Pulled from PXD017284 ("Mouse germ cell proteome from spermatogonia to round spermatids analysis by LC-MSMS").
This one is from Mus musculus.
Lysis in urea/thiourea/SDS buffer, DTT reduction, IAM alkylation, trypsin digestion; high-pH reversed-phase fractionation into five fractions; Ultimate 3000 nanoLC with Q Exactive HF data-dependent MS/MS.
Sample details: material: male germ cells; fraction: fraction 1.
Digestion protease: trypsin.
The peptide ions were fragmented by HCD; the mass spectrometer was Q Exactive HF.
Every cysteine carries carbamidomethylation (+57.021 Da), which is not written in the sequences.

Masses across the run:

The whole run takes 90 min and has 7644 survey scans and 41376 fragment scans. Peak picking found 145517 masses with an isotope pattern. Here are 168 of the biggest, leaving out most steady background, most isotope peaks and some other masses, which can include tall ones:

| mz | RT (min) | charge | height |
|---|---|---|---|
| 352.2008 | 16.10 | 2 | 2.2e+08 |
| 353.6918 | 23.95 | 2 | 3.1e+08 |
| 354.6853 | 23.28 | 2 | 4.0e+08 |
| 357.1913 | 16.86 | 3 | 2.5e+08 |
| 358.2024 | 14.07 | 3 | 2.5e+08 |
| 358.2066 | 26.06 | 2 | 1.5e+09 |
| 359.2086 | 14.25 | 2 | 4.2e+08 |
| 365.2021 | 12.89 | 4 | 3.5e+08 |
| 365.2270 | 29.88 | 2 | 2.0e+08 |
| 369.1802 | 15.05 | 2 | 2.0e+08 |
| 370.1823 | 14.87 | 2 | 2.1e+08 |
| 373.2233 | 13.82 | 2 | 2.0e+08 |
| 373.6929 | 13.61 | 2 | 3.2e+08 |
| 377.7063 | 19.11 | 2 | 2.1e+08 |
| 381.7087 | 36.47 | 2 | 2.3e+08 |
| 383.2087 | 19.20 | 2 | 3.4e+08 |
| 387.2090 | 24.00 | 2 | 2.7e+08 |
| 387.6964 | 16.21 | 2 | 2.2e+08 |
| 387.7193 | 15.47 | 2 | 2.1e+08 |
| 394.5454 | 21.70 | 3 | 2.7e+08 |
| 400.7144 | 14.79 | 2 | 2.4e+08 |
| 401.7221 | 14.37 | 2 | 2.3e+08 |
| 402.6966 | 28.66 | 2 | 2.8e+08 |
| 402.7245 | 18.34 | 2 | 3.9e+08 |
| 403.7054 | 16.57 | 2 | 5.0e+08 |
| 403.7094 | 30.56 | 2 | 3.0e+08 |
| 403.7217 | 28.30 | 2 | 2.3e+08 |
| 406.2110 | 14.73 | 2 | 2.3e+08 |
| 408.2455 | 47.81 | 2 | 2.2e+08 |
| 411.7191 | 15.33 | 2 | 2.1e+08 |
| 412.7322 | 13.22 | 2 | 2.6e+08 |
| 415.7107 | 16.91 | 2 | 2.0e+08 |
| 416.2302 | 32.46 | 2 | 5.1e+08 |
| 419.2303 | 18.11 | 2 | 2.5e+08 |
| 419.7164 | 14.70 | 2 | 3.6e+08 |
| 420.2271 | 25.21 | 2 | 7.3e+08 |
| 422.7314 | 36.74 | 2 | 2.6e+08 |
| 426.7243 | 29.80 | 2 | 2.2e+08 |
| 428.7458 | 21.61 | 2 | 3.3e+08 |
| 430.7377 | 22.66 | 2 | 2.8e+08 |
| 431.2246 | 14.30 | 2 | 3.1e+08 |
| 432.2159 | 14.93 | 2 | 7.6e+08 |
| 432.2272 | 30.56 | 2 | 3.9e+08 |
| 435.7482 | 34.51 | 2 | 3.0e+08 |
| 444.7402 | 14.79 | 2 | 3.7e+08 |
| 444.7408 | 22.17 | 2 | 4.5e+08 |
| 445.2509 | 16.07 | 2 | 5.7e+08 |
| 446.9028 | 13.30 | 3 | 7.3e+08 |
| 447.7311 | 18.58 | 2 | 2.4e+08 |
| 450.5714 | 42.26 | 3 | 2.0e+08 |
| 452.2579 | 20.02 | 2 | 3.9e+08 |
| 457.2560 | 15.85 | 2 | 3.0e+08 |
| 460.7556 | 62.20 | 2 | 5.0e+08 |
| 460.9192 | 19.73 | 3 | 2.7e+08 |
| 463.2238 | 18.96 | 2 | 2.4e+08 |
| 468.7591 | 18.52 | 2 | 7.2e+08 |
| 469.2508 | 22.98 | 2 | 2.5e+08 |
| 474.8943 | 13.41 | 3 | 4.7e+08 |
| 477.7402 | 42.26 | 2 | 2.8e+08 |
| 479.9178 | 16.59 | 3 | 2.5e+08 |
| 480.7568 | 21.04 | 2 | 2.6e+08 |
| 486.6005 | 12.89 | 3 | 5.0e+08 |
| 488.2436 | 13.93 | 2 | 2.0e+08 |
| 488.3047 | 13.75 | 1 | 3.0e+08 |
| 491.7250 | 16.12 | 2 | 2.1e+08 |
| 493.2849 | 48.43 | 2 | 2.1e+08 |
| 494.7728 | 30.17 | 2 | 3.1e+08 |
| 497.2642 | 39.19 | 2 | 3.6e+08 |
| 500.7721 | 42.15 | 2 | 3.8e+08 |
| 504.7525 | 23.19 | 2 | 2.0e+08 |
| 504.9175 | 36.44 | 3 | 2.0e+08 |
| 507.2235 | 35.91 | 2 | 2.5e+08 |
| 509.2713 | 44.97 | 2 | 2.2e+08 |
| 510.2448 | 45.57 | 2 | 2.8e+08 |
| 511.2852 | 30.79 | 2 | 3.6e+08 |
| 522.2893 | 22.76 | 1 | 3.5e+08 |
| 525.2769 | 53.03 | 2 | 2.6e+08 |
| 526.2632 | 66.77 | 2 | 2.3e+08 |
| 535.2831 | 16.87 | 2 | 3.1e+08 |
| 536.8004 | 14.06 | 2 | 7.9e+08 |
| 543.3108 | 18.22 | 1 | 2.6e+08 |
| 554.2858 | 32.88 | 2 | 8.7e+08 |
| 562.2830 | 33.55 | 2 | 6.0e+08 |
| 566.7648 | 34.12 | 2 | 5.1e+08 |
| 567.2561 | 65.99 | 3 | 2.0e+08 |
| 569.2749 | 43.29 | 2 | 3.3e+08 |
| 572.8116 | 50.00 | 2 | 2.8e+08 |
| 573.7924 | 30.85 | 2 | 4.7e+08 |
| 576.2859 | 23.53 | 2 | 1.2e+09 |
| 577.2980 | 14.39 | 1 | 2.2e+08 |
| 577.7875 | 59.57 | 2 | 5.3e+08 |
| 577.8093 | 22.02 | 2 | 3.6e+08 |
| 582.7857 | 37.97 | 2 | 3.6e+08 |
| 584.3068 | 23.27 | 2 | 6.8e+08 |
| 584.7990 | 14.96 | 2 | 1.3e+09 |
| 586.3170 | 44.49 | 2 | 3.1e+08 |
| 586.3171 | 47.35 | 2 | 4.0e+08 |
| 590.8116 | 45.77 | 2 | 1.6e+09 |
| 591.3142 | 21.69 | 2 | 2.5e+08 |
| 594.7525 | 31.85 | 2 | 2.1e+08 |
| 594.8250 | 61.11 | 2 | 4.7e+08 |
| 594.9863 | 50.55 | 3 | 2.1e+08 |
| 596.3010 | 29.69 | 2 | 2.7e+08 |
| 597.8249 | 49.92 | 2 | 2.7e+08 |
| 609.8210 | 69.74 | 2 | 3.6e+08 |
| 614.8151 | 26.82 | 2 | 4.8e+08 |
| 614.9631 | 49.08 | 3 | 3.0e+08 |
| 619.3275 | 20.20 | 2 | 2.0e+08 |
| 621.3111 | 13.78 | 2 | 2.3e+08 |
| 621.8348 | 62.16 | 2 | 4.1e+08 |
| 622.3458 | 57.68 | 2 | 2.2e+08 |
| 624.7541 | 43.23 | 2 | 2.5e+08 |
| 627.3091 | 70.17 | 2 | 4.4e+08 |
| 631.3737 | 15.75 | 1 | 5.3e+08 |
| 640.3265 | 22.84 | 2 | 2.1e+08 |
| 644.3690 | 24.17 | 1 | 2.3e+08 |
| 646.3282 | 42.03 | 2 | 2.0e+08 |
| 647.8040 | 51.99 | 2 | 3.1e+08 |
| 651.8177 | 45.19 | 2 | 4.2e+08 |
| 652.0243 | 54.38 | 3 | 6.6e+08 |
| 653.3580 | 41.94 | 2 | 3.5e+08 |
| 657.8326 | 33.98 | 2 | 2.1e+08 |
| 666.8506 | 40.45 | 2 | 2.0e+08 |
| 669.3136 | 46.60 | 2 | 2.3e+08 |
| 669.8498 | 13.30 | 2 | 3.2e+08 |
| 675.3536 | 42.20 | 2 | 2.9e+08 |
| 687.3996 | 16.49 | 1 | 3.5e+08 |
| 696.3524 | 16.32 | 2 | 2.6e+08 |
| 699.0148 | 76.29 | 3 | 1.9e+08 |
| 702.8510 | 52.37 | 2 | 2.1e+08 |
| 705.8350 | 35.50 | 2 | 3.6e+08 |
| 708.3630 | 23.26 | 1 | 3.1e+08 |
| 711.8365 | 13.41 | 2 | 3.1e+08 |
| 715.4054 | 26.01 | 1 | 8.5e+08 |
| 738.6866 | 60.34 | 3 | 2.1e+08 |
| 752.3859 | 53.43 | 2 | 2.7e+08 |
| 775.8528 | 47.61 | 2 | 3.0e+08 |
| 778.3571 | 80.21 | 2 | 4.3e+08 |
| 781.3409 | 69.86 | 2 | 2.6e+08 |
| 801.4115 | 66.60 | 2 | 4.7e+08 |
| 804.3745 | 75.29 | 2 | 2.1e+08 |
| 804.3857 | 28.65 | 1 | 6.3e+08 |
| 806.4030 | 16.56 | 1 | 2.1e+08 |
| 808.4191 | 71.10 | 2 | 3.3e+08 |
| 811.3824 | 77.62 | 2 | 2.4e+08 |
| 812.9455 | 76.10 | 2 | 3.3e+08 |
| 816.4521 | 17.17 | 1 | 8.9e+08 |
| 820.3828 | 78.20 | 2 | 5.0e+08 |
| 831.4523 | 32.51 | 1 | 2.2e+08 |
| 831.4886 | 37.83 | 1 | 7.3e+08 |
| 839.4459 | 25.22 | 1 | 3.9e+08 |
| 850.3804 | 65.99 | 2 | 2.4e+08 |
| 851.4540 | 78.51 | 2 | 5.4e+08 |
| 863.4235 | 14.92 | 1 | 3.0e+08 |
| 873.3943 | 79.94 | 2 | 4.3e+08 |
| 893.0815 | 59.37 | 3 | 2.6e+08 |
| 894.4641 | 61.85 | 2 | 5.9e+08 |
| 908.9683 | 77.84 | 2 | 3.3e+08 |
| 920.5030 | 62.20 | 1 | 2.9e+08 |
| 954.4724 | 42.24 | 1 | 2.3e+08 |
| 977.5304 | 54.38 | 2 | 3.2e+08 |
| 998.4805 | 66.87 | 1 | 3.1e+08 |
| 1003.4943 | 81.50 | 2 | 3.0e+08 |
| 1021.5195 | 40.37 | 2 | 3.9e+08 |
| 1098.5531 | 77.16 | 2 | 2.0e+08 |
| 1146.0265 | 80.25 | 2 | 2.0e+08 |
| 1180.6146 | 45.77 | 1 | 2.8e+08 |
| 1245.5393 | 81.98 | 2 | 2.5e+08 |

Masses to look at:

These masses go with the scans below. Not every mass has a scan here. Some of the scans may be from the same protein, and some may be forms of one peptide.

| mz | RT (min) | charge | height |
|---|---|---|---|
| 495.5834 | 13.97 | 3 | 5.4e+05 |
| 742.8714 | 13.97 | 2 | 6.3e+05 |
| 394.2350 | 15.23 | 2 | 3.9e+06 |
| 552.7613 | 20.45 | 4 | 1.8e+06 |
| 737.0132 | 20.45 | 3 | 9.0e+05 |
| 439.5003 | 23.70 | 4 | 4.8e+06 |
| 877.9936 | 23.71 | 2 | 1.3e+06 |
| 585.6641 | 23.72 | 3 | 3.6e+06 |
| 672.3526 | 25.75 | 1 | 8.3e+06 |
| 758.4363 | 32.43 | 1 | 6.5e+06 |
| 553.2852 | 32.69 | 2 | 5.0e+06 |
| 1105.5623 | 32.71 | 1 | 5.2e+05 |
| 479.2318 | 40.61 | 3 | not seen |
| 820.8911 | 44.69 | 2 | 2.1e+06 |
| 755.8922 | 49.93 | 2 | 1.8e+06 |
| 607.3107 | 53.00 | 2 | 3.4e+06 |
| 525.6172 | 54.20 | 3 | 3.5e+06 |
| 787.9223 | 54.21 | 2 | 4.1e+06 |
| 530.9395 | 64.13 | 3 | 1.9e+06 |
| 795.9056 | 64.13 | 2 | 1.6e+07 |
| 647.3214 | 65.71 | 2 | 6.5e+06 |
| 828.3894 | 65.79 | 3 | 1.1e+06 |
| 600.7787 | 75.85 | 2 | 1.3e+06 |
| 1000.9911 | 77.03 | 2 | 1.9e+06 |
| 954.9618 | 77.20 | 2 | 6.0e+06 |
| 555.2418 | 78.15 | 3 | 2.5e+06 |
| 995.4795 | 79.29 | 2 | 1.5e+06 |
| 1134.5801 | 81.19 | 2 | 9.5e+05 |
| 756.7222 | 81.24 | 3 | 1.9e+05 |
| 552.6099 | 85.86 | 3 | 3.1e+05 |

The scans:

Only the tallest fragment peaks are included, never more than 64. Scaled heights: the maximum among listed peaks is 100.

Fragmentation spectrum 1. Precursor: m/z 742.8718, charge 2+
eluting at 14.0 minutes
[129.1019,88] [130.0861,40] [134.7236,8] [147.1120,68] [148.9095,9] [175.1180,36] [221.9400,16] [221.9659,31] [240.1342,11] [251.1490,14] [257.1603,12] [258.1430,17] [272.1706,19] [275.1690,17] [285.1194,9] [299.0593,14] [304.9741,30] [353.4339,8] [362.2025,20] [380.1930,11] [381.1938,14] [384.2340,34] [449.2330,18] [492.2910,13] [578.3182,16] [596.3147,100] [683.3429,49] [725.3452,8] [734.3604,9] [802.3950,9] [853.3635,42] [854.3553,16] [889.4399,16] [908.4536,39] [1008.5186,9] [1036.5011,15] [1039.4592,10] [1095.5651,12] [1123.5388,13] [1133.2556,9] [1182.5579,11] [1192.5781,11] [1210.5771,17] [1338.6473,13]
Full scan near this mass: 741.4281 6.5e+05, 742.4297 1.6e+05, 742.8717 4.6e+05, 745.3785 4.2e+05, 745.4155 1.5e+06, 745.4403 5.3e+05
Annotated peaks: 596.3147 (b5); 129.1019 (y1-H2O); 147.1120 (y1); 683.3429 (b6); 130.0861 (y1-NH3); 908.4536 (b8); 384.2340 (b3); 362.2025 (y3); 449.2330 (y4); 258.1430 (y2-NH3); 1210.5771 (b11); 275.1690 (y2); 889.4399 (y8); 1036.5011 (b9); 1123.5388 (b10); 1338.6473 (b12); 257.1603 (y2-H2O); 1192.5781 (b11-H2O); 1008.5186 (a9); 802.3950 (y7); 734.3604 (prec-NH3++)
Top candidate: RLNPDSPQQSSQK, 0.99
Source protein: Holliday junction recognition protein (Hjurp, Q6PG16)

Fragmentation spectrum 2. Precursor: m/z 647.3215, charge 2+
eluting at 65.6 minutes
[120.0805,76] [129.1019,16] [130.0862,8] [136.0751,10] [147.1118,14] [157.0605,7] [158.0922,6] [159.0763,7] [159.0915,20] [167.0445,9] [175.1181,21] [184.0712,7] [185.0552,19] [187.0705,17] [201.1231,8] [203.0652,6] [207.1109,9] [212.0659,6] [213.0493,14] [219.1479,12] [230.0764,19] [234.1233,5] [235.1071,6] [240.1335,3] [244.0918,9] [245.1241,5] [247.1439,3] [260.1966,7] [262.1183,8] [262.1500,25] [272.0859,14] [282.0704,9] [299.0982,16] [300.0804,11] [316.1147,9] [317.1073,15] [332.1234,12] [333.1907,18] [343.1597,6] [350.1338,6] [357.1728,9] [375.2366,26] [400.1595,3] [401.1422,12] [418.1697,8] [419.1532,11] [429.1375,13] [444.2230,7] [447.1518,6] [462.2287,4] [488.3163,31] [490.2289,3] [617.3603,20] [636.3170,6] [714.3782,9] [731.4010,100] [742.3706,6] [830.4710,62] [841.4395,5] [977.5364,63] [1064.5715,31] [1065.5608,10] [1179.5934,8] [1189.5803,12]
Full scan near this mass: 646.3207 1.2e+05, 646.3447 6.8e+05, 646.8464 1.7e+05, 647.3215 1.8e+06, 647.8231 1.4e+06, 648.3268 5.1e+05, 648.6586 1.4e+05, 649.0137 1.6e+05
Annotated peaks: 731.4010 (y6); 120.0805 (immonium F); 977.5364 (y8); 830.4710 (y7); 1064.5715 (y9); 488.3163 (y4); 375.2366 (y3); 262.1500 (y2); 175.1181 (y1); 617.3603 (y5); 185.0552 (int(N[+0.9840]S-H2O)); 230.0764 (b2); 299.0982 (b3-H2O); 317.1073 (b3); 213.0493 (b2-NH3); 332.1234 (int(N[+0.9840]SF-H2O)); 219.1479 (int(FV-CO)); 300.0804 (b3-NH3); 207.1109 (int(SF-CO)); 244.0918 (int(NE)); 714.3782 (y6-NH3); 357.1728 (int(NEI)); 1179.5934 (y10); 201.1231 (int(IS)); 447.1518 (b4-NH3); 235.1071 (int(SF)); 212.0659 (b2-H2O); 158.0922 (y1-NH3); 343.1597 (int(VNE)); 203.0652 (int(N[+0.9840]S)); 350.1338 (int(N[+0.9840]SF)); 245.1241 (y2-NH3); 490.2289 (int(FVNE)); 247.1439 (int(FV))
Top candidate: NN[+0.9840]SFVNEIISR, 0.65; alternatively N[+0.9840]NSFVNEIISR, 0.30
Source protein: DNA mismatch repair protein Msh2 (Msh2, P43247)

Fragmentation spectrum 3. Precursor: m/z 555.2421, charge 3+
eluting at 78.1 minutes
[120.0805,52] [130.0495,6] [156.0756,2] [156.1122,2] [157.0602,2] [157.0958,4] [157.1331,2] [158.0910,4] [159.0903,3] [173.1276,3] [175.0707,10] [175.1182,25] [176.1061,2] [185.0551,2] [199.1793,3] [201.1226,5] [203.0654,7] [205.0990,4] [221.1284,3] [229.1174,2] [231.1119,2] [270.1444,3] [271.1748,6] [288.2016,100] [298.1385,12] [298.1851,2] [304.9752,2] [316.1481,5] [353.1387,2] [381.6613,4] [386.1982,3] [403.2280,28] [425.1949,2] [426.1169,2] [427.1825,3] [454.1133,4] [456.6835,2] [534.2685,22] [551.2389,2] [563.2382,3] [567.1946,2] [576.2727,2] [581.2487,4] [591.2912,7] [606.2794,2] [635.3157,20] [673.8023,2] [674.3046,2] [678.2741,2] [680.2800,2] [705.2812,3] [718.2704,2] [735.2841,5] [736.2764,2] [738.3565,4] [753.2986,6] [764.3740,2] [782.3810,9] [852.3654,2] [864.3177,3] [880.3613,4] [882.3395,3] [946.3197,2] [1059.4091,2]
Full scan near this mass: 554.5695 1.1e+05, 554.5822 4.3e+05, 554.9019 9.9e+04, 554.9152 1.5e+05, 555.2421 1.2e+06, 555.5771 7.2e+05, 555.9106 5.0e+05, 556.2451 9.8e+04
Annotated peaks: -
Top candidate: no peptide assigned

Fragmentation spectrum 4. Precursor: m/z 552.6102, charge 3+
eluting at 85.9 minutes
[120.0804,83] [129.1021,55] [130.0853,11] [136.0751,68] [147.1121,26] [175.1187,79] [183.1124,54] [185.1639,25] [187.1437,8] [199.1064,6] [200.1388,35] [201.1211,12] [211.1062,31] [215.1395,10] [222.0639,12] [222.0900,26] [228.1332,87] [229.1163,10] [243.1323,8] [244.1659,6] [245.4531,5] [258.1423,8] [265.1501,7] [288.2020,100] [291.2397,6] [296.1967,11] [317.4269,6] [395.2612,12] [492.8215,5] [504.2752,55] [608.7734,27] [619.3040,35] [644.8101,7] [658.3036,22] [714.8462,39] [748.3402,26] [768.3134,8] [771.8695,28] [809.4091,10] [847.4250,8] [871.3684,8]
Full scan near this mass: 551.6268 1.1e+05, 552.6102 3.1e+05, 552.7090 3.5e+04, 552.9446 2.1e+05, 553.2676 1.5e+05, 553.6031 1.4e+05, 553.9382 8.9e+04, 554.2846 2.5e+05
Annotated peaks: 288.2020 (y2); 228.1332 (b2); 120.0804 (immonium F); 175.1187 (y1); 504.2752 (y4); 714.8462 (y12++); 619.3040 (y5); 200.1388 (a2); 211.1062 (b2-NH3); 771.8695 (y13++); 608.7734 (y10++); 748.3402 (y6); 658.3036 (y11++); 201.1211 (int(VE-CO)); 229.1163 (int(VE)); 215.1395 (int(EL-CO)); 809.4091 (b7); 847.4250 (y7); 243.1323 (int(EL))
Top candidate: LNLVEAFVEDSELR with a sodium ion in place of a proton (+21.982 Da); the site is not settled, 0.90
Source protein: DNA mismatch repair protein Msh2 (Msh2, P43247)

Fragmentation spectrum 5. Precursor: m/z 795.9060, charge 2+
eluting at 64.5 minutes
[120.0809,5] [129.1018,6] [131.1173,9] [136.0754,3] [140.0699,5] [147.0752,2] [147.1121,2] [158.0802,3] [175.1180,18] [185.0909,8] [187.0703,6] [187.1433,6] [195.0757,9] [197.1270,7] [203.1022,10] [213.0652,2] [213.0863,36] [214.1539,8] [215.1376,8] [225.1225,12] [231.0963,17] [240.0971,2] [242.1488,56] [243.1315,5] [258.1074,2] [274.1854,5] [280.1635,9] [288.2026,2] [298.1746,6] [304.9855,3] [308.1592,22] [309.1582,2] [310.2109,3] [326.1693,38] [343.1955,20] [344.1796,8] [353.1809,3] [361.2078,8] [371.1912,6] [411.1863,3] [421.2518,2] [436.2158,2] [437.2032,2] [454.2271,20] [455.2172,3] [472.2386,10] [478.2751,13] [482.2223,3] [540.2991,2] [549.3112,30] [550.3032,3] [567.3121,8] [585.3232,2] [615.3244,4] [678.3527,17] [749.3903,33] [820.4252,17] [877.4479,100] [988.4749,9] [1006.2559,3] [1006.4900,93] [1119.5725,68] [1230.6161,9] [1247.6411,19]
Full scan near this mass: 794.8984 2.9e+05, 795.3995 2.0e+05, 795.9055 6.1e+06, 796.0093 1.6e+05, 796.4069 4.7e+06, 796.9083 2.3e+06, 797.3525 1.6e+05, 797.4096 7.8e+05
Annotated peaks: 877.4479 (y9); 1006.4900 (y10); 1119.5725 (y11); 242.1488 (int(LQ)); 326.1693 (b3-H2O); 213.0863 (b2-H2O); 749.3903 (y7); 549.3112 (y5); 454.2271 (b4-H2O); 343.1955 (int(TLQ)); 1247.6411 (y12); 175.1180 (y1); 820.4252 (y8); 231.0963 (b2); 678.3527 (y6); 478.2751 (y4); 225.1225 (int(LE-H2O)); 472.2386 (b4); 203.1022 (a2); 988.4749 (y10-H2O); 215.1376 (int(TL)); 567.3121 (b5-H2O); 214.1539 (int(LQ-CO)); 344.1796 (b3); 197.1270 (int(TL-H2O)); 371.1912 (int(QLE)); 187.0703 (int(EG)); 187.1433 (int(TL-CO)); 274.1854 (y2); 243.1315 (int(LE)); 120.0809 (immonium F); 353.1809 (int(QLE-H2O)); 258.1074 (int(EGA)); 421.2518 (y3); 585.3232 (b5); 240.0971 (int(EGA-H2O))
Top candidate: ETLQLEGAAEAGFVR, 0.99
Source protein: DNA mismatch repair protein Msh2 (Msh2, P43247)

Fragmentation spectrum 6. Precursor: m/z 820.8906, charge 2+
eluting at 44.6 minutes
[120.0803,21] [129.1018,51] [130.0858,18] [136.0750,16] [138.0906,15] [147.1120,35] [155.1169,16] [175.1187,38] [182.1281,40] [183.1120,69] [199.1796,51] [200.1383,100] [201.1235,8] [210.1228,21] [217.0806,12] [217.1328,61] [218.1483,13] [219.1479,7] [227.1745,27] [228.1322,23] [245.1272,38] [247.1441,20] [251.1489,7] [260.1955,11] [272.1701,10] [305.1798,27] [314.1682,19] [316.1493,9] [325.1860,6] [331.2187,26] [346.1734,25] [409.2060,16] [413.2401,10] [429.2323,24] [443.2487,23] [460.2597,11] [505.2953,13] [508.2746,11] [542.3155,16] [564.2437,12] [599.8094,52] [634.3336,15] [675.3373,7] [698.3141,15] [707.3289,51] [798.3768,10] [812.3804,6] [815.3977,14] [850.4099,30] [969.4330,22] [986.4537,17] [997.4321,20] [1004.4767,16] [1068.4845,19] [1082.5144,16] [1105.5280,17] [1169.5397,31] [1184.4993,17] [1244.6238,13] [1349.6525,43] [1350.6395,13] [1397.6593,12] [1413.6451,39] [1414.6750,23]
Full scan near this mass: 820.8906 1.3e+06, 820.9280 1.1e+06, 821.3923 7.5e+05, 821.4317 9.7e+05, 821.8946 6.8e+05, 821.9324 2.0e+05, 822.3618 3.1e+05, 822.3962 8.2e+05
Annotated peaks: 200.1383 (a2); 129.1018 (y1-H2O); 707.3289 (y13++); 1349.6525 (y13-CH4SO); 1413.6451 (y13); 147.1120 (y1); 1169.5397 (y11); 850.4099 (y8); 305.1798 (y3); 346.1734 (int(PFT)); 228.1322 (b2); 120.0803 (immonium F); 210.1228 (b2-H2O); 997.4321 (y9); 1068.4845 (y10); 130.0858 (y1-NH3); 1105.5280 (y11-CH4SO); 1004.4767 (y10-CH4SO); 698.3141 (y13-H2O++); 634.3336 (y6); 505.2953 (y5); 218.1483 (y2); 564.2437 (int(PFTAM[+15.9949])); 201.1235 (y2-NH3); 812.3804 (prec-NH3++); 325.1860 (b3)
Top candidate: QVPFTAM[+15.9949]SEESISAK, 0.99
Source protein: DNA mismatch repair protein Msh2 (Msh2, P43247)
Probable co-eluting peptide: IITDVIGNPEEERR (2+, m/z 820.93): 175.1187 (y1); 227.1745 (b2); 331.2187 (y2); 443.2487 (b4); 460.2597 (y3); 542.3155 (b5); 815.3977 (y6); 986.4537 (y8); 1414.6750 (y12)

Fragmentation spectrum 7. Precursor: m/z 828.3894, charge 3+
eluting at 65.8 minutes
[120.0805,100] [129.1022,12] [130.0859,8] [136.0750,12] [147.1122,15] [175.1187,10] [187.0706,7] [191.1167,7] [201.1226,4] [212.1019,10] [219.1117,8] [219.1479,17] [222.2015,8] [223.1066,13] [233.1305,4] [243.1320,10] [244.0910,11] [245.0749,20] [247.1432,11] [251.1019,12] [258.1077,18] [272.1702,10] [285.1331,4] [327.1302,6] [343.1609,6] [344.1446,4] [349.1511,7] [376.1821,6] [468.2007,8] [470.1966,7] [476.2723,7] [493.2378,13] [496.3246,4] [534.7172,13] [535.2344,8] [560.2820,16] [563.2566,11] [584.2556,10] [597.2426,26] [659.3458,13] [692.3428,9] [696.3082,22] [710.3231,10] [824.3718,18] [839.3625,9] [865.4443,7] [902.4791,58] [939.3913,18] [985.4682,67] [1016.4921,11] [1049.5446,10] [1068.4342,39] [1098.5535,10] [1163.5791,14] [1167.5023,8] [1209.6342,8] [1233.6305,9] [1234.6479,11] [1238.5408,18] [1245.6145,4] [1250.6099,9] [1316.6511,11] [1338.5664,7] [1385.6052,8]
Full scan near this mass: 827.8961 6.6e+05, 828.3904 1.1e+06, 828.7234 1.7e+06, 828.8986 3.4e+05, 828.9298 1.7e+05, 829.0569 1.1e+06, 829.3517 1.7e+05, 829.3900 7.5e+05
Annotated peaks: 120.0805 (immonium F); 985.4682 (y8); 1068.4342 (b9); 597.2426 (b5); 696.3082 (b6); 245.0749 (int(DE)); 1238.5408 (b11); 939.3913 (b8); 824.3718 (b7); 560.2820 (y4); 147.1122 (y1); 493.2378 (y8++); 534.7172 (b9++); 659.3458 (y5); 129.1022 (y1-H2O); 244.0910 (int(QD)); 563.2566 (int(PNDVH)); 1316.6511 (y11); 710.3231 (int(PNDVHF)); 212.1019 (int(PN)); 1098.5535 (y9); 584.2556 (b10++); 468.2007 (b4); 130.0859 (y1-NH3); 219.1117 (int(AF)); 1385.6052 (b12); 1167.5023 (b10); 191.1167 (int(AF-CO)); 470.1966 (b8++); 343.1609 (int(VQD)); 327.1302 (int(PND)); 344.1446 (int(DEV)); 1245.6145 (y10); 285.1331 (int(HF))
Top candidate: HACVEVQDEVAFIPNDVHFEK, 0.99
Source protein: DNA mismatch repair protein Msh2 (Msh2, P43247)
Probable co-eluting peptide: EGAFSNFPISEETVK (2+, m/z 827.90): 187.0706 (b2); 258.1077 (b3); 476.2723 (y4); 692.3428 (y6); 902.4791 (y8); 1049.5446 (y9)

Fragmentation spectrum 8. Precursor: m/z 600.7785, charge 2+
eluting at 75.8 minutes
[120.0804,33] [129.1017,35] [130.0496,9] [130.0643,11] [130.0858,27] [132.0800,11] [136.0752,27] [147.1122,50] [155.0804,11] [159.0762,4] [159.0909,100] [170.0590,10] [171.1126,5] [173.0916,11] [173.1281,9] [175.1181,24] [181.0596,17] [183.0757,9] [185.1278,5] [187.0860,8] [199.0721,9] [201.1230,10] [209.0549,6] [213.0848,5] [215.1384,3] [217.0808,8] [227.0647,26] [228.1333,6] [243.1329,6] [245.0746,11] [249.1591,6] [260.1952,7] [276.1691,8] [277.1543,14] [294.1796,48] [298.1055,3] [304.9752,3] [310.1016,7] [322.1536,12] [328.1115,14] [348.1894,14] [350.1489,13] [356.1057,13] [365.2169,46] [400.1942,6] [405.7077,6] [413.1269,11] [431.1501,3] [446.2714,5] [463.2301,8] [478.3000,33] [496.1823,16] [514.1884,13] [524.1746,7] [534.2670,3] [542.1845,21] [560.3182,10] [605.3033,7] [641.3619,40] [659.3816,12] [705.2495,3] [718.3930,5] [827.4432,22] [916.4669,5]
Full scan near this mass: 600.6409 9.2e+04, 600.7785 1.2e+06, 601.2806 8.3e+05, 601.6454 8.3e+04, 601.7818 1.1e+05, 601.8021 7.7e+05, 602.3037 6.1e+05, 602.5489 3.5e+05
Annotated peaks: 159.0909 (immonium W); 147.1122 (y1); 294.1796 (y2); 365.2169 (y3); 641.3619 (y5); 129.1017 (y1-H2O); 120.0804 (immonium F); 478.3000 (y4); 130.0858 (y1-NH3); 136.0752 (immonium Y); 227.0647 (b2-H2O); 827.4432 (y6); 542.1845 (b4-H2O); 277.1543 (y2-NH3); 348.1894 (y3-NH3); 350.1489 (int(WY)); 356.1057 (b3-H2O); 322.1536 (int(WY-CO)); 245.0746 (b2); 217.0808 (a2); 463.2301 (int(WYL)); 276.1691 (y2-H2O); 405.7077 (y6-NH3++); 185.1278 (int(LA)); 534.2670 (int(WYLA)); 705.2495 (b5-H2O)
Top candidate: EN[+0.9840]EWYLAFK, 0.99
Source protein: DNA mismatch repair protein Msh2 (Msh2, P43247)

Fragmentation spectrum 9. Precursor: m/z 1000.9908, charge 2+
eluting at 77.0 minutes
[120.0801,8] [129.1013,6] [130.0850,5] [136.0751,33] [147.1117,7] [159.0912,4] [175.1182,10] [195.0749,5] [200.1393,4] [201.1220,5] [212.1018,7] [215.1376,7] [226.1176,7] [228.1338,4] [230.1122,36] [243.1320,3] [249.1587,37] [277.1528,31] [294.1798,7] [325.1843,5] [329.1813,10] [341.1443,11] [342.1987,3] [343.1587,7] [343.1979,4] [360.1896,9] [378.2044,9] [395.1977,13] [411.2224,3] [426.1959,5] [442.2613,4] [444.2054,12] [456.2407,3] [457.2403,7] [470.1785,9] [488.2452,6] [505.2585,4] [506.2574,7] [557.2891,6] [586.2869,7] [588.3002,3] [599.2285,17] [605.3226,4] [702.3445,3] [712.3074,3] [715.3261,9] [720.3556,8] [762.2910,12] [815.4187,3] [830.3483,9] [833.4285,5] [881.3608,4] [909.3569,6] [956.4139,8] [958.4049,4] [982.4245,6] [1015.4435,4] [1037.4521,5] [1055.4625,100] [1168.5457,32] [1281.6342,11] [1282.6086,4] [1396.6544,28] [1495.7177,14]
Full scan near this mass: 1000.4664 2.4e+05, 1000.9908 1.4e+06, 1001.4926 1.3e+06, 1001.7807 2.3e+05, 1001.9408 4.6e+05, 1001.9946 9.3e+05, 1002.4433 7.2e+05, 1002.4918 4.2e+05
Annotated peaks: 1055.4625 (y8); 249.1587 (a2); 230.1122 (int(TQ)); 136.0751 (immonium Y); 1168.5457 (y9); 277.1528 (b2); 1396.6544 (y11); 599.2285 (int(PQDEE)); 1495.7177 (y12); 762.2910 (int(PQDEEY)); 444.2054 (int(TQVD)); 1281.6342 (y10); 341.1443 (int(PQD)); 329.1813 (int(TQV)); 715.3261 (y5); 360.1896 (b3-H2O); 830.3483 (y6); 378.2044 (b3); 720.3556 (b6); 120.0801 (immonium F); 226.1176 (int(PQ)); 586.2869 (y4); 343.1587 (int(QVD)); 147.1117 (y1); 457.2403 (y3); 506.2574 (b4); 212.1018 (int(TQ-H2O)); 294.1798 (y2); 215.1376 (int(LT)); 129.1013 (y1-H2O); 488.2452 (b4-H2O); 325.1843 (int(LTQ-H2O)); 130.0850 (y1-NH3); 1037.4521 (y8-H2O); 833.4285 (b7); 958.4049 (y7); 343.1979 (int(LTQ)); 442.2613 (int(LTQV)); 605.3226 (b5); 200.1393 (int(QV-CO)); 228.1338 (int(QV)); 456.2407 (int(QVDI)); 588.3002 (b5-NH3); 702.3445 (b6-H2O); 815.4187 (b7-H2O); 342.1987 (int(DIL))
Top candidate: YLTQVDILPQDEEYFK, 0.99
Source protein: Holliday junction recognition protein (Hjurp, Q6PG16)

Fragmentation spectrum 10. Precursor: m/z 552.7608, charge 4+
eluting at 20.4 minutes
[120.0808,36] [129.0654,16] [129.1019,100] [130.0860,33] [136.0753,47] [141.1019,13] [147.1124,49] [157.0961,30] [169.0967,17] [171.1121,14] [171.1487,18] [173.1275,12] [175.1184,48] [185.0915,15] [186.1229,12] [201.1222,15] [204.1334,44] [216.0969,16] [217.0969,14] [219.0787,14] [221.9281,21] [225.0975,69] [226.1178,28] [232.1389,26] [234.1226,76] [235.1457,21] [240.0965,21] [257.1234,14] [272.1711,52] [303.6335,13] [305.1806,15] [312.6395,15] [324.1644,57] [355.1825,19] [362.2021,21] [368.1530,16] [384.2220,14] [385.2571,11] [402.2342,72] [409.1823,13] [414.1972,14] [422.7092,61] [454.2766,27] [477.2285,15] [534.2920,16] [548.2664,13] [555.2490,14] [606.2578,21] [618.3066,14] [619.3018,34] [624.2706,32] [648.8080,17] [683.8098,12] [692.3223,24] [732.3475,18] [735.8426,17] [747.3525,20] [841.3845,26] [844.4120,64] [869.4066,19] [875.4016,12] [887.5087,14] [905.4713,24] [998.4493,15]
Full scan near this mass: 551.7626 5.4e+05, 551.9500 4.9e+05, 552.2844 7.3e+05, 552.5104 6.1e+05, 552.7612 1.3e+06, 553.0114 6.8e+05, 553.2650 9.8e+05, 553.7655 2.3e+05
Annotated peaks: 129.1019 (y1-H2O); 402.2342 (y4); 147.1124 (y1); 204.1334 (y2); 130.0860 (y1-NH3); 624.2706 (b6); 157.0961 (a2); 692.3223 (y13++); 606.2578 (b6-H2O); 869.4066 (y8); 732.3475 (y7); 648.8080 (y12++); 735.8426 (y14++); 305.1806 (y3); 998.4493 (y9); 185.0915 (b2); 312.6395 (b6++); 384.2220 (y4-H2O); 555.2490 (y10-NH3++); 618.3066 (y6); 303.6335 (b6-H2O++); 409.1823 (b4); 683.8098 (y13-NH3++); 186.1229 (y2-H2O)
Top candidate: SPSHSQLSSGLQEHNSEPTGK selected as M+1, 0.99
Source protein: Holliday junction recognition protein (Hjurp, Q6PG16)

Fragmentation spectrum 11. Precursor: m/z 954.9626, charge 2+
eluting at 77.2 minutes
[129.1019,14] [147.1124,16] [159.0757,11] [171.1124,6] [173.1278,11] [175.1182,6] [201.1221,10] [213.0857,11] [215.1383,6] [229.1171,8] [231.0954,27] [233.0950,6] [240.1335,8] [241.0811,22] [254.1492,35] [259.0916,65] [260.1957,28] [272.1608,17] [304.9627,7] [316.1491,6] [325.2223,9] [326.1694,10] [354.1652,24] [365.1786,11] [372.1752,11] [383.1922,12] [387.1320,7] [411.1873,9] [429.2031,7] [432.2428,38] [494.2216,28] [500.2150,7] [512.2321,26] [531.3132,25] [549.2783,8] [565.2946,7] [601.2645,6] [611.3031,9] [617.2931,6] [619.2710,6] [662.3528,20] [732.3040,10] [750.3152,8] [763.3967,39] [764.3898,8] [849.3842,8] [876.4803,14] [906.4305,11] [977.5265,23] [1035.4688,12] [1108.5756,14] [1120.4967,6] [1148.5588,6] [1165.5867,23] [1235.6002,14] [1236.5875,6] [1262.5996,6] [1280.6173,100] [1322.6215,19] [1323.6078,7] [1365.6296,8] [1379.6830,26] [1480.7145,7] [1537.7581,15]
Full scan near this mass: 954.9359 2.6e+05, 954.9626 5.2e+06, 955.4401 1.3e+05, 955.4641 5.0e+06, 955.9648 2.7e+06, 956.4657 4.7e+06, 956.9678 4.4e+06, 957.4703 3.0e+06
Annotated peaks: 254.1492 (b3-H2O); 1322.6215 (y12); 272.1608 (b3); 1035.4688 (y9); 159.0757 (b2); 906.4305 (y8); 549.2783 (y5); 175.1182 (y1); 1148.5588 (y10)
Top candidate: ASLSDLSSLEEVEGMSVR, 0.90
Source protein: E3 ubiquitin-protein ligase RNF34 (Rnf34, Q99KR6)

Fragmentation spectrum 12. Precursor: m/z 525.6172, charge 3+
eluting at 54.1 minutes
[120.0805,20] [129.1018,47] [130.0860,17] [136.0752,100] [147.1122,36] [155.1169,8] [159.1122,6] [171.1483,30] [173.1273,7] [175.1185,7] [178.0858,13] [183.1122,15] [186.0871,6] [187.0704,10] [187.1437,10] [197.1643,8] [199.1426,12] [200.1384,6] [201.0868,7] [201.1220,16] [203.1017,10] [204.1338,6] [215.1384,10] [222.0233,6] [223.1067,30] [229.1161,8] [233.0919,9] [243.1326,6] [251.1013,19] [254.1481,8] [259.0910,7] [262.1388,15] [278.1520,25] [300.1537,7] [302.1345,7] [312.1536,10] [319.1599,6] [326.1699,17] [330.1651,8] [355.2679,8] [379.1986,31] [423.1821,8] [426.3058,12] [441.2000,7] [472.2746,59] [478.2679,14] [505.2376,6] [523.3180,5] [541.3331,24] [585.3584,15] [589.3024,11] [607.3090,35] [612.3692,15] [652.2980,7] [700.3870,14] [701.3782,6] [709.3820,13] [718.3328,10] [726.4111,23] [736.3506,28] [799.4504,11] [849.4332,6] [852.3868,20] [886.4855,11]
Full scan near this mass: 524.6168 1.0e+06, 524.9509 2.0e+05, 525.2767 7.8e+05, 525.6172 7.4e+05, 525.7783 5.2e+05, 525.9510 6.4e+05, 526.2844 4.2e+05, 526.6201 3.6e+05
Annotated peaks: 129.1018 (y1-H2O); 147.1122 (y1); 607.3090 (y5); 379.1986 (y3); 736.3506 (y6); 278.1520 (y2); 541.3331 (b5); 726.4111 (b7); 130.0860 (y1-NH3); 612.3692 (b6); 478.2679 (y4); 709.3820 (b7-NH3); 426.3058 (b4); 589.3024 (y5-H2O); 312.1536 (int(EVT-H2O)); 355.2679 (b3); 330.1651 (int(EVT)); 300.1537 (int(LAD)); 849.4332 (y7); 523.3180 (b5-H2O)
Top candidate: KLLADANLEEVTMK, 0.99
Source protein: Protein DEK (Dek, Q7TNV0)
Probable co-eluting peptide: YSVDIPLDK (2+, m/z 525.28): 251.1013 (b2); 262.1388 (y2); 472.2746 (y4); 585.3584 (y5); 700.3870 (y6); 799.4504 (y7); 886.4855 (y8)

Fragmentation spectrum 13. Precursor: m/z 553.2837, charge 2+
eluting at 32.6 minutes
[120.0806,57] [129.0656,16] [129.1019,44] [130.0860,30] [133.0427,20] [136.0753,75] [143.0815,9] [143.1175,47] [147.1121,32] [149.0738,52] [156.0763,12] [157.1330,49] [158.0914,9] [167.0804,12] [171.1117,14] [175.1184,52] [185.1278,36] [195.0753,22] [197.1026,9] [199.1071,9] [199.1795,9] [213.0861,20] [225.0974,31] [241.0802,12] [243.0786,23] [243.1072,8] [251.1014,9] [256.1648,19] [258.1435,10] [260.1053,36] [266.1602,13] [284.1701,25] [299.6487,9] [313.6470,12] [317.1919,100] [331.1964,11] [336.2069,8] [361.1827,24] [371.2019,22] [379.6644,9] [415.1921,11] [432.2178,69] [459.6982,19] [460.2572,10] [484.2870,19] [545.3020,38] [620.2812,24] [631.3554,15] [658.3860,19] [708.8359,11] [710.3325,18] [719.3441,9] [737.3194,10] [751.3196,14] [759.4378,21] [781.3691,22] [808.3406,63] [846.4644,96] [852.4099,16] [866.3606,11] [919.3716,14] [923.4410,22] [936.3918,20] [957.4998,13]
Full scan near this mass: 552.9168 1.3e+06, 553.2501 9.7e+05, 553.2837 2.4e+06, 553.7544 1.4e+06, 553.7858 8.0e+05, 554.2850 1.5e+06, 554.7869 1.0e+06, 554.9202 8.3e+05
Annotated peaks: 317.1919 (y3); 846.4644 (y8); 432.2178 (y4); 175.1184 (y1); 545.3020 (y5); 260.1053 (b2); 243.0786 (b2-NH3); 759.4378 (y7); 658.3860 (y6); 957.4998 (y9-NH3); 415.1921 (y4-NH3); 158.0914 (y1-NH3)
Top candidate: MQSTLIN[+0.9840]AAR, 0.99
Source protein: DNA mismatch repair protein Msh2 (Msh2, P43247)

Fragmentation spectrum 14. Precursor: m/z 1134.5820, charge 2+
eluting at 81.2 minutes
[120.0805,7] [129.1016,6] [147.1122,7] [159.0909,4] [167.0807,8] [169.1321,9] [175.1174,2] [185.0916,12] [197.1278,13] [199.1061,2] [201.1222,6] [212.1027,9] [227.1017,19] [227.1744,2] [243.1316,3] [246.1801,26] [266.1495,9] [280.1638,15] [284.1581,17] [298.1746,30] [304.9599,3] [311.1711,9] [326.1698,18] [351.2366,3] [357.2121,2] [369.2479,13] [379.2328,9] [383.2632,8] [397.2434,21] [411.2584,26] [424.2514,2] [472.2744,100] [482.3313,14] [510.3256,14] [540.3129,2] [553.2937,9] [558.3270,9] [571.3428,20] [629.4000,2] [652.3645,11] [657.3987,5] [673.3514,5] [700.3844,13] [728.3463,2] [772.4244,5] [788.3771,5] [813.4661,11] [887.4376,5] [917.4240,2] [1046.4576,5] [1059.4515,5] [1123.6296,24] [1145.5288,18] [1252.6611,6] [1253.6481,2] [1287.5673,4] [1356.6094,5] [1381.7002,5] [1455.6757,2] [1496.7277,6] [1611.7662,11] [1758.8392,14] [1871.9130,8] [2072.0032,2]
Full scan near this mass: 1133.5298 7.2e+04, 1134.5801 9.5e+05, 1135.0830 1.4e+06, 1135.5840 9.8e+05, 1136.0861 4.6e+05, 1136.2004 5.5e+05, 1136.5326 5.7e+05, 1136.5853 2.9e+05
Annotated peaks: 472.2744 (y4); 298.1746 (int(PSL)); 411.2584 (int(PSLL)); 246.1801 (y2); 1123.6296 (y10); 397.2434 (b4); 571.3428 (y5); 227.1017 (int(EP)); 326.1698 (int(EVP)); 1145.5288 (b10); 284.1581 (b3); 280.1638 (int(PSL-H2O)); 1758.8392 (y15); 482.3313 (a5); 510.3256 (b5); 369.2479 (a4); 197.1278 (b2); 700.3844 (y6); 185.0916 (int(PS)); 813.4661 (y7); 652.3645 (int(PNVLEV)); 1611.7662 (y14); 379.2328 (b4-H2O); 169.1321 (a2); 558.3270 (int(PSLLF)); 266.1495 (b3-H2O); 212.1027 (int(PN)); 311.1711 (int(PNV)); 553.2937 (int(PNVLE)); 1871.9130 (y16); 167.0807 (int(PS-H2O)); 120.0805 (immonium F); 147.1122 (y1); 1496.7277 (y13); 1252.6611 (y11); 201.1222 (int(SL)); 129.1016 (y1-H2O); 673.3514 (int(PSLLFD)); 772.4244 (b7); 657.3987 (b6); 1381.7002 (y12); 1356.6094 (b12); 887.4376 (b8); 243.1316 (int(LE)); 357.2121 (y3-H2O); 2072.0032 (y18); 629.4000 (a6); 424.2514 (int(PNVL)); 199.1061 (int(EP-CO)); 1455.6757 (b13); 227.1744 (int(LL))
Top candidate: VPSLLFDDEEPNVLEVPEVK, 0.99
Source protein: Predicted gene, 61617 (Gm61617, A0ABA7IXC7)

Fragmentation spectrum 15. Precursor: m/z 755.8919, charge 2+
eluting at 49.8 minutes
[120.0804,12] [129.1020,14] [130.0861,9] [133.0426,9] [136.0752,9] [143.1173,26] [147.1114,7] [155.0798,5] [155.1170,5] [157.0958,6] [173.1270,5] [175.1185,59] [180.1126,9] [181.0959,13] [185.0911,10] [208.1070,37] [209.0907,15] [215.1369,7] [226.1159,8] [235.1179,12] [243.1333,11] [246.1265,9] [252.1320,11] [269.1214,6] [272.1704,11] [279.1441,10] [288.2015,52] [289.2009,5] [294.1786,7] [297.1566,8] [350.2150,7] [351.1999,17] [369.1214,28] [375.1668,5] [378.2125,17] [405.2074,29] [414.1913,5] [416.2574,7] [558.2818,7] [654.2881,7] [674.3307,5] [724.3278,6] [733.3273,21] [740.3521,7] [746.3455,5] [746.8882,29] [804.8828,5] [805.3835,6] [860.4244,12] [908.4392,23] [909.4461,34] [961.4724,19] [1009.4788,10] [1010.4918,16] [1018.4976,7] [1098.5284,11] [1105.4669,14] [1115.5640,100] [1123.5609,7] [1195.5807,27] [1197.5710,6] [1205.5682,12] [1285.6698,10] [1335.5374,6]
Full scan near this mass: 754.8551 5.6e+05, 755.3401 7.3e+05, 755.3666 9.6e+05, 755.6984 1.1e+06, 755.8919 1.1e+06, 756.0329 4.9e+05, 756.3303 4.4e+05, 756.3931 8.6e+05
Annotated peaks: 1115.5640 (y10); 175.1185 (y1); 288.2015 (y2); 208.1070 (b2-H2O); 746.8882 (prec-H2O++); 378.2125 (b4-H2O); 209.0907 (b2-NH3); 1205.5682 (b12-H2O); 243.1333 (int(LE)); 1098.5284 (y10-NH3); 1285.6698 (y12); 279.1441 (b3-H2O); 297.1566 (b3); 226.1159 (b2); 215.1369 (int(TL)); 1018.4976 (y9); 558.2818 (y10++); 269.1214 (int(PGN)); 155.0798 (int(PG))
Top candidate: QPAVPGNTLETDLR, 0.90
Source protein: Holliday junction recognition protein (Hjurp, Q6PG16)

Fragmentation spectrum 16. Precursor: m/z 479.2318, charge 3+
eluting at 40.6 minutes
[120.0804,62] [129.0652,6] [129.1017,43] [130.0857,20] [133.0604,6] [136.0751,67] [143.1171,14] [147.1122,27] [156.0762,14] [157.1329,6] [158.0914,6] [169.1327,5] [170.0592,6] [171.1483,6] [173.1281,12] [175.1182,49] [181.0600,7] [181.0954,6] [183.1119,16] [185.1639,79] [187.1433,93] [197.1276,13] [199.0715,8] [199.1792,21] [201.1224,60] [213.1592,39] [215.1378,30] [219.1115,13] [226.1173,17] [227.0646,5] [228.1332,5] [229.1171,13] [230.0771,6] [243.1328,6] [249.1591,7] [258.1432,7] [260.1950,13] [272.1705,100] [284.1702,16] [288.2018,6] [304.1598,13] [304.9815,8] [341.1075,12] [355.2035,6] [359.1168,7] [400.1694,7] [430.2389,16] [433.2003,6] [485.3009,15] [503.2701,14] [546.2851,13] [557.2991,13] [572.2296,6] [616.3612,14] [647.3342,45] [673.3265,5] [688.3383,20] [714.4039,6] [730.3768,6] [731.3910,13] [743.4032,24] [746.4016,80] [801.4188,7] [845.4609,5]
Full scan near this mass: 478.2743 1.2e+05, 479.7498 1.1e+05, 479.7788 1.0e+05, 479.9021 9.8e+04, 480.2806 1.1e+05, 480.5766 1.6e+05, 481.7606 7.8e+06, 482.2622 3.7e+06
Annotated peaks: 136.0751 (immonium Y); 129.1017 (y1-H2O); 147.1122 (y1); 688.3383 (y6); 130.0857 (y1-NH3); 284.1702 (y2); 557.2991 (y5); 341.1075 (b3-H2O); 359.1168 (b3); 801.4188 (y7); 355.2035 (y3); 227.0646 (b2-H2O)
Top candidate: EDNYIIMTTAHK, 0.99
Source protein: Endoplasmic reticulum lectin 1 (Erlec1, Q8VEH8)

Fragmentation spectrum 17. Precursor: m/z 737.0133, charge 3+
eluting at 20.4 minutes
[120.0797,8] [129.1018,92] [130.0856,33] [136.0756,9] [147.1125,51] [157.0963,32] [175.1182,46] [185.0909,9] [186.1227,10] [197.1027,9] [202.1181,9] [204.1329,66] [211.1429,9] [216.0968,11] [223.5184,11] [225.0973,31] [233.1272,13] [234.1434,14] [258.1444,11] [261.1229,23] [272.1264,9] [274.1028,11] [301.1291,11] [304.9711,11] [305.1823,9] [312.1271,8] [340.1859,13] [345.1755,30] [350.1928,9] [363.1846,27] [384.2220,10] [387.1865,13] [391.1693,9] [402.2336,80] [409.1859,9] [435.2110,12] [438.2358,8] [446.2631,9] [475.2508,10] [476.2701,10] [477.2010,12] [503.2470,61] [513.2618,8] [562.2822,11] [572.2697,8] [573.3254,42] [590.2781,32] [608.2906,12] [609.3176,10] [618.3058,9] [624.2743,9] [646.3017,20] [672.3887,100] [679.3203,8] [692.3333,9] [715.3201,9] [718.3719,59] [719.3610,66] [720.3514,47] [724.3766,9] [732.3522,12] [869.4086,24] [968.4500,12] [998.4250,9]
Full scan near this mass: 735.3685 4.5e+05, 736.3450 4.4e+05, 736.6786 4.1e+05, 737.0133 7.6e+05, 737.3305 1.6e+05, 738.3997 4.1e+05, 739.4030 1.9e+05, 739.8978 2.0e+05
Annotated peaks: 129.1018 (y1-H2O); 402.2336 (y4); 719.3610 (b7-H2O); 204.1329 (y2); 147.1125 (y1); 130.0856 (y1-NH3); 157.0963 (a2); 345.1755 (int(LSSG)); 869.4086 (y8); 435.2110 (y8++); 732.3522 (y7); 968.4500 (b10); 258.1444 (int(SGL)); 186.1227 (y2-H2O); 384.2220 (y4-H2O); 391.1693 (b4-H2O); 409.1859 (b4); 715.3201 (y7-NH3); 305.1823 (y3); 624.2743 (b6); 185.0909 (b2); 692.3333 (y13++); 618.3058 (y6); 272.1264 (b3); 513.2618 (y5-H2O)
Top candidate: SPSHSQLSSGLQEHNSEPTGK selected as M+2, 0.99
Source protein: Holliday junction recognition protein (Hjurp, Q6PG16)

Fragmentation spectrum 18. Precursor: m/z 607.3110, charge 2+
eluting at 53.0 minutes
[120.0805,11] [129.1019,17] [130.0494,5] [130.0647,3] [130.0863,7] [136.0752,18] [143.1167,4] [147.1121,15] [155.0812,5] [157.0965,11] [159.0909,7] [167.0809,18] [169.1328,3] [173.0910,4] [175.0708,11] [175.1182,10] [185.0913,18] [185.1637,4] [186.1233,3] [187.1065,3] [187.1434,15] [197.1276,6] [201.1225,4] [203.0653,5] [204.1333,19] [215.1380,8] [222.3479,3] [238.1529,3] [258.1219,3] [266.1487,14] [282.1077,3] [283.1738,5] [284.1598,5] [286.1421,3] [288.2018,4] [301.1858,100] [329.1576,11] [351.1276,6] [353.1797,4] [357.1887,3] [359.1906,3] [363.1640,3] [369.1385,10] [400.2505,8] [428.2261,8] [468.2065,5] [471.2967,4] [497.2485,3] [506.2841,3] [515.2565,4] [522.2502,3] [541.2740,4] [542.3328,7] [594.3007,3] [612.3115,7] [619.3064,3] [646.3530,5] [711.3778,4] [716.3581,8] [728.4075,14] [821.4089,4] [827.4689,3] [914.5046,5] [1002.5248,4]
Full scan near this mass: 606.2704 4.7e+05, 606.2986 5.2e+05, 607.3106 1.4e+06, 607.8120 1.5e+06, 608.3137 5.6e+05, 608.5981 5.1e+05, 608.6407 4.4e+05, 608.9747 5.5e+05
Annotated peaks: 301.1858 (y3); 204.1333 (y2); 185.0913 (int(SP)); 167.0809 (int(SP-H2O)); 129.1019 (y1-H2O); 147.1121 (y1); 728.4075 (y7); 329.1576 (int(WAA)); 157.0965 (int(SP-CO)); 175.0708 (a2); 369.1385 (b4-H2O); 400.2505 (y4); 428.2261 (int(VWAA)); 612.3115 (int(PSVWAA)); 542.3328 (y6); 130.0863 (y1-NH3); 159.0909 (immonium W); 197.1276 (int(VP)); 284.1598 (y3-NH3); 203.0653 (b2); 283.1738 (y3-H2O); 468.2065 (b5-H2O); 914.5046 (y9); 155.0812 (int(PG)); 471.2967 (y5); 541.2740 (int(PSVWA)); 711.3778 (y7-NH3); 357.1887 (int(VWA)); 827.4689 (y8); 282.1077 (b3-H2O); 186.1233 (y2-H2O); 506.2841 (y10++); 187.1065 (y2-NH3); 169.1328 (int(VP-CO)); 258.1219 (int(WA))
Top candidate: DSPSVWAAVPGK, 0.99
Source protein: Profilin-1 (Pfn1, P62962)

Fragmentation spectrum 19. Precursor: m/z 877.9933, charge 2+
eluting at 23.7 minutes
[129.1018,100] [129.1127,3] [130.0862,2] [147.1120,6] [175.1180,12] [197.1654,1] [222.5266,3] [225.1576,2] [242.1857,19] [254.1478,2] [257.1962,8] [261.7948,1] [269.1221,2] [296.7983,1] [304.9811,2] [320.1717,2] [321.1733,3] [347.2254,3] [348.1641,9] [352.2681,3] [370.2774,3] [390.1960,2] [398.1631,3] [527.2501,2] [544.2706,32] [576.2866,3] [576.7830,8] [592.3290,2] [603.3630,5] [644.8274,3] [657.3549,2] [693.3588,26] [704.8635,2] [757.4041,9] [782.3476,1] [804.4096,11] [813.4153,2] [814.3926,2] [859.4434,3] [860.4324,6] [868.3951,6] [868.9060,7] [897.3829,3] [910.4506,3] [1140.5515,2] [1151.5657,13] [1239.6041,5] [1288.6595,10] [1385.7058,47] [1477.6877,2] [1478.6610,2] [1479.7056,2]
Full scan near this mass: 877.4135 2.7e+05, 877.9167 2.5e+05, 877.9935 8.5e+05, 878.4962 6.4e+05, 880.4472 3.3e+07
Annotated peaks: 129.1018 (y1-H2O); 1385.7058 (y12); 693.3588 (y12++); 242.1857 (b2); 1288.6595 (y11); 757.4041 (y13++); 147.1120 (y1); 370.2774 (b3); 347.2254 (y3); 352.2681 (b3-H2O); 644.8274 (y11++); 130.0862 (y1-NH3); 225.1576 (b2-NH3)
Top candidate: LKKPPTDEELKETVK, 0.90
Source protein: Protein DEK (Dek, Q7TNV0)

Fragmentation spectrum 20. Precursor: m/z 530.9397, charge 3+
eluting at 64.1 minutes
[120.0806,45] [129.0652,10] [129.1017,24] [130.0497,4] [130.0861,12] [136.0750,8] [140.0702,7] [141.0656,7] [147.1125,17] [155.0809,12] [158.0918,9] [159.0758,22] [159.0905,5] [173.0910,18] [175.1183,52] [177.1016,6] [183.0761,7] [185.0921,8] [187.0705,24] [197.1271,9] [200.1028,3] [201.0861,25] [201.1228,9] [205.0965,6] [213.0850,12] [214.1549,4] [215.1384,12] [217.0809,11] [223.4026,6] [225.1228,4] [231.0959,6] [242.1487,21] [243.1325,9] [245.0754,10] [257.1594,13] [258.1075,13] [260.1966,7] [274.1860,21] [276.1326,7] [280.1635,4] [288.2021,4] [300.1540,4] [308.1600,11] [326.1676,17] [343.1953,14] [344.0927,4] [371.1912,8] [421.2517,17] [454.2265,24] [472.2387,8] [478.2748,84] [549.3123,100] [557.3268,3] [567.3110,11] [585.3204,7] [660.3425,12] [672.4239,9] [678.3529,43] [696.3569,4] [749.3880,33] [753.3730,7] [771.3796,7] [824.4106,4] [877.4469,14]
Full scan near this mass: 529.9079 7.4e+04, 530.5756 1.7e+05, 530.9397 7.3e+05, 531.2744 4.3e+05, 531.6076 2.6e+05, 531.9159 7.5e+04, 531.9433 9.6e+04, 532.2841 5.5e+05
Same neutral mass as scan 5, at another charge and at about the same time. The peaks in common include scan 5's y1, y2, y3, y4, y5, y6, y7 and y9.
Annotated peaks: 549.3123 (y5); 478.2748 (y4); 175.1183 (y1); 120.0806 (immonium F); 678.3529 (y6); 749.3880 (y7); 201.0861 (int(AE)); 187.0705 (int(EG)); 454.2265 (b4-H2O); 159.0758 (int(EG-CO)); 274.1860 (y2); 242.1487 (int(LQ)); 173.0910 (int(AE-CO)); 326.1676 (b3-H2O); 421.2517 (y3); 877.4469 (y9); 343.1953 (int(TLQ)); 257.1594 (y2-NH3); 258.1075 (int(EGA)); 215.1384 (int(TL)); 213.0850 (b2-H2O); 660.3425 (y6-H2O); 567.3110 (b5-H2O); 129.0652 (int(GA)); 197.1271 (int(TL-H2O)); 243.1325 (int(LE)); 158.0918 (y1-NH3); 371.1912 (int(QLE)); 472.2387 (b4); 771.3796 (b7); 183.0761 (int(AE-H2O)); 585.3204 (b5); 276.1326 (int(AGF)); 753.3730 (b7-H2O); 177.1016 (int(GF-CO)); 231.0959 (b2); 205.0965 (int(GF)); 300.1540 (int(LEG)); 696.3569 (b6-H2O); 824.4106 (b8-H2O); 214.1549 (int(LQ-CO)); 225.1228 (int(LE-H2O)); 557.3268 (a5); 200.1028 (int(GAA))
Top candidate: ETLQLEGAAEAGFVR, 0.99
Source protein: DNA mismatch repair protein Msh2 (Msh2, P43247)

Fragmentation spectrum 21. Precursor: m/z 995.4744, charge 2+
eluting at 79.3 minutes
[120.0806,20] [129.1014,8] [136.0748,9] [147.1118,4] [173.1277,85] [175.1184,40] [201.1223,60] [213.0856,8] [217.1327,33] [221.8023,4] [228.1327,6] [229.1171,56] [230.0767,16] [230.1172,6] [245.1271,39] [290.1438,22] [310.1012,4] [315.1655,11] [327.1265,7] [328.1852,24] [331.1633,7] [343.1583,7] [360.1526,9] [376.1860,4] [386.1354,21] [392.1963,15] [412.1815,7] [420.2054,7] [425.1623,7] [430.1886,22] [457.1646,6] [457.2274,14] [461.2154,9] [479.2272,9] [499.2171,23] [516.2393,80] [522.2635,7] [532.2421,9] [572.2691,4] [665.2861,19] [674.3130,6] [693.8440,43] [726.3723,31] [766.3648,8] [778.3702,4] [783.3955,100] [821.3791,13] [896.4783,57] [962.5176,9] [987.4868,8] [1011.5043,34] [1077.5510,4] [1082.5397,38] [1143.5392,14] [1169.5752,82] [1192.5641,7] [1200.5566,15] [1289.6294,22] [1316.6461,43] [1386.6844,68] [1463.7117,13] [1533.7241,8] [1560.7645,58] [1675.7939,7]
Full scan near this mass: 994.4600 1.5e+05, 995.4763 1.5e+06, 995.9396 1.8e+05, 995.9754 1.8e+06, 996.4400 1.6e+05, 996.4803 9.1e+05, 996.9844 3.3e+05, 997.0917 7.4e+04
Annotated peaks: 783.3955 (y7); 173.1277 (a2); 1169.5752 (y11); 516.2393 (y4); 201.1223 (b2); 1560.7645 (y14); 896.4783 (y8); 229.1171 (int(DI)); 1316.6461 (y12); 175.1184 (y1); 245.1271 (int(PF)); 1082.5397 (y10); 1011.5043 (y9); 217.1327 (int(PF-CO)); 726.3723 (y6); 499.2171 (y4-NH3); 290.1438 (y2); 430.1886 (b4); 120.0806 (immonium F); 665.2861 (int(PFFSAD)); 230.0767 (int(ND)); 392.1963 (int(PFF)); 821.3791 (b7); 1463.7117 (y13); 315.1655 (b3); 479.2272 (int(PFFS)); 360.1526 (int(DPF)); 213.0856 (int(DP)); 766.3648 (y7-NH3); 1675.7939 (y15); 412.1815 (b4-H2O); 327.1265 (int(NDP)); 343.1583 (int(LND)); 228.1327 (int(LN)); 674.3130 (b6)
Top candidate: SLNDPFFSADIGPLPEDR, 0.99
Source protein: Predicted gene, 61617 (Gm61617, A0ABA7IXC7)

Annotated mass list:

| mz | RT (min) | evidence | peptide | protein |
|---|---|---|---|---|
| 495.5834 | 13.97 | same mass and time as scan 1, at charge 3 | RLNPDSPQQSSQK | Hjurp |
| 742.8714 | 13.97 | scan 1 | RLNPDSPQQSSQK | Hjurp |
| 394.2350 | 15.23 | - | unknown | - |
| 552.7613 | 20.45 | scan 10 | SPSHSQLSSGLQEHNSEPTGK selected as M+1 | Hjurp |
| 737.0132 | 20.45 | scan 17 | SPSHSQLSSGLQEHNSEPTGK selected as M+2 | Hjurp |
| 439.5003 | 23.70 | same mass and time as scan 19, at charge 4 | LKKPPTDEELKETVK | Dek |
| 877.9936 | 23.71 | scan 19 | LKKPPTDEELKETVK | Dek |
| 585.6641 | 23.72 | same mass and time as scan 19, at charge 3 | LKKPPTDEELKETVK | Dek |
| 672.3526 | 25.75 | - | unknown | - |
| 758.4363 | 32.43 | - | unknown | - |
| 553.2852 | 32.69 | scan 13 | MQSTLIN[+0.9840]AAR | Msh2 |
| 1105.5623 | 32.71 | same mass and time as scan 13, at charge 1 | MQSTLIN[+0.9840]AAR | Msh2 |
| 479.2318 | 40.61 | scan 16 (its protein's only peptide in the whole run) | EDNYIIMTTAHK | Erlec1 (rests on one peptide) |
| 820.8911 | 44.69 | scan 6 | QVPFTAM[+15.9949]SEESISAK | Msh2 |
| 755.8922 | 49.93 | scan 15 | QPAVPGNTLETDLR | Hjurp |
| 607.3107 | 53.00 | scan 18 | DSPSVWAAVPGK | Pfn1 |
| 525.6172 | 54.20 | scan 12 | KLLADANLEEVTMK | Dek |
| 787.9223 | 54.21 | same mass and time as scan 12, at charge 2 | KLLADANLEEVTMK | Dek |
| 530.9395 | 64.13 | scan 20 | ETLQLEGAAEAGFVR | Msh2 |
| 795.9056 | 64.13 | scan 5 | ETLQLEGAAEAGFVR | Msh2 |
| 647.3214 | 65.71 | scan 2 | NN[+0.9840]SFVNEIISR (site uncertain) | Msh2 |
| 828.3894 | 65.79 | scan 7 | HACVEVQDEVAFIPNDVHFEK | Msh2 |
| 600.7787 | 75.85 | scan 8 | EN[+0.9840]EWYLAFK | Msh2 |
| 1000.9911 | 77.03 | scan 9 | YLTQVDILPQDEEYFK | Hjurp |
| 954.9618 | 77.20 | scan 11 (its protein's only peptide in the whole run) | ASLSDLSSLEEVEGMSVR | Rnf34 (rests on one peptide) |
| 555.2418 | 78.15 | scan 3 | unknown | - |
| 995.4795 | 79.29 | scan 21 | SLNDPFFSADIGPLPEDR | Predicted gene, 61617 (A0ABA7IXC7) |
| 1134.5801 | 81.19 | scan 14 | VPSLLFDDEEPNVLEVPEVK | Predicted gene, 61617 (A0ABA7IXC7) |
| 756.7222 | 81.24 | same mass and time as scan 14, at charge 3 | VPSLLFDDEEPNVLEVPEVK | Predicted gene, 61617 (A0ABA7IXC7) |
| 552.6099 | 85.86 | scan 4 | LNLVEAFVEDSELR with a sodium ion in place of a proton (+21.982 Da); the site is not settled | Msh2 |

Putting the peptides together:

- Scans 1, 9, 10, 15 and 17: 4 peptides of Holliday junction recognition protein (Hjurp, Q6PG16). These scans cover residues 118-131, 134-149, 507-527 and 597-609 of its 667 residues.
- Scans 2, 4, 5, 6, 7, 8, 13 and 20: 7 peptides of DNA mismatch repair protein Msh2 (Msh2, P43247). These scans cover residues 7-21, 114-122, 360-373, 492-501, 639-659, 893-907 and 919-929 of its 935 residues.
- Scans 12 and 19: 2 peptides of Protein DEK (Dek, Q7TNV0). These scans cover residues 321-349 of its 380 residues.
- Scans 14 and 21: 2 peptides of Predicted gene, 61617 (Gm61617, A0ABA7IXC7). These scans cover residues 346-365 and 388-405 of its 885 residues.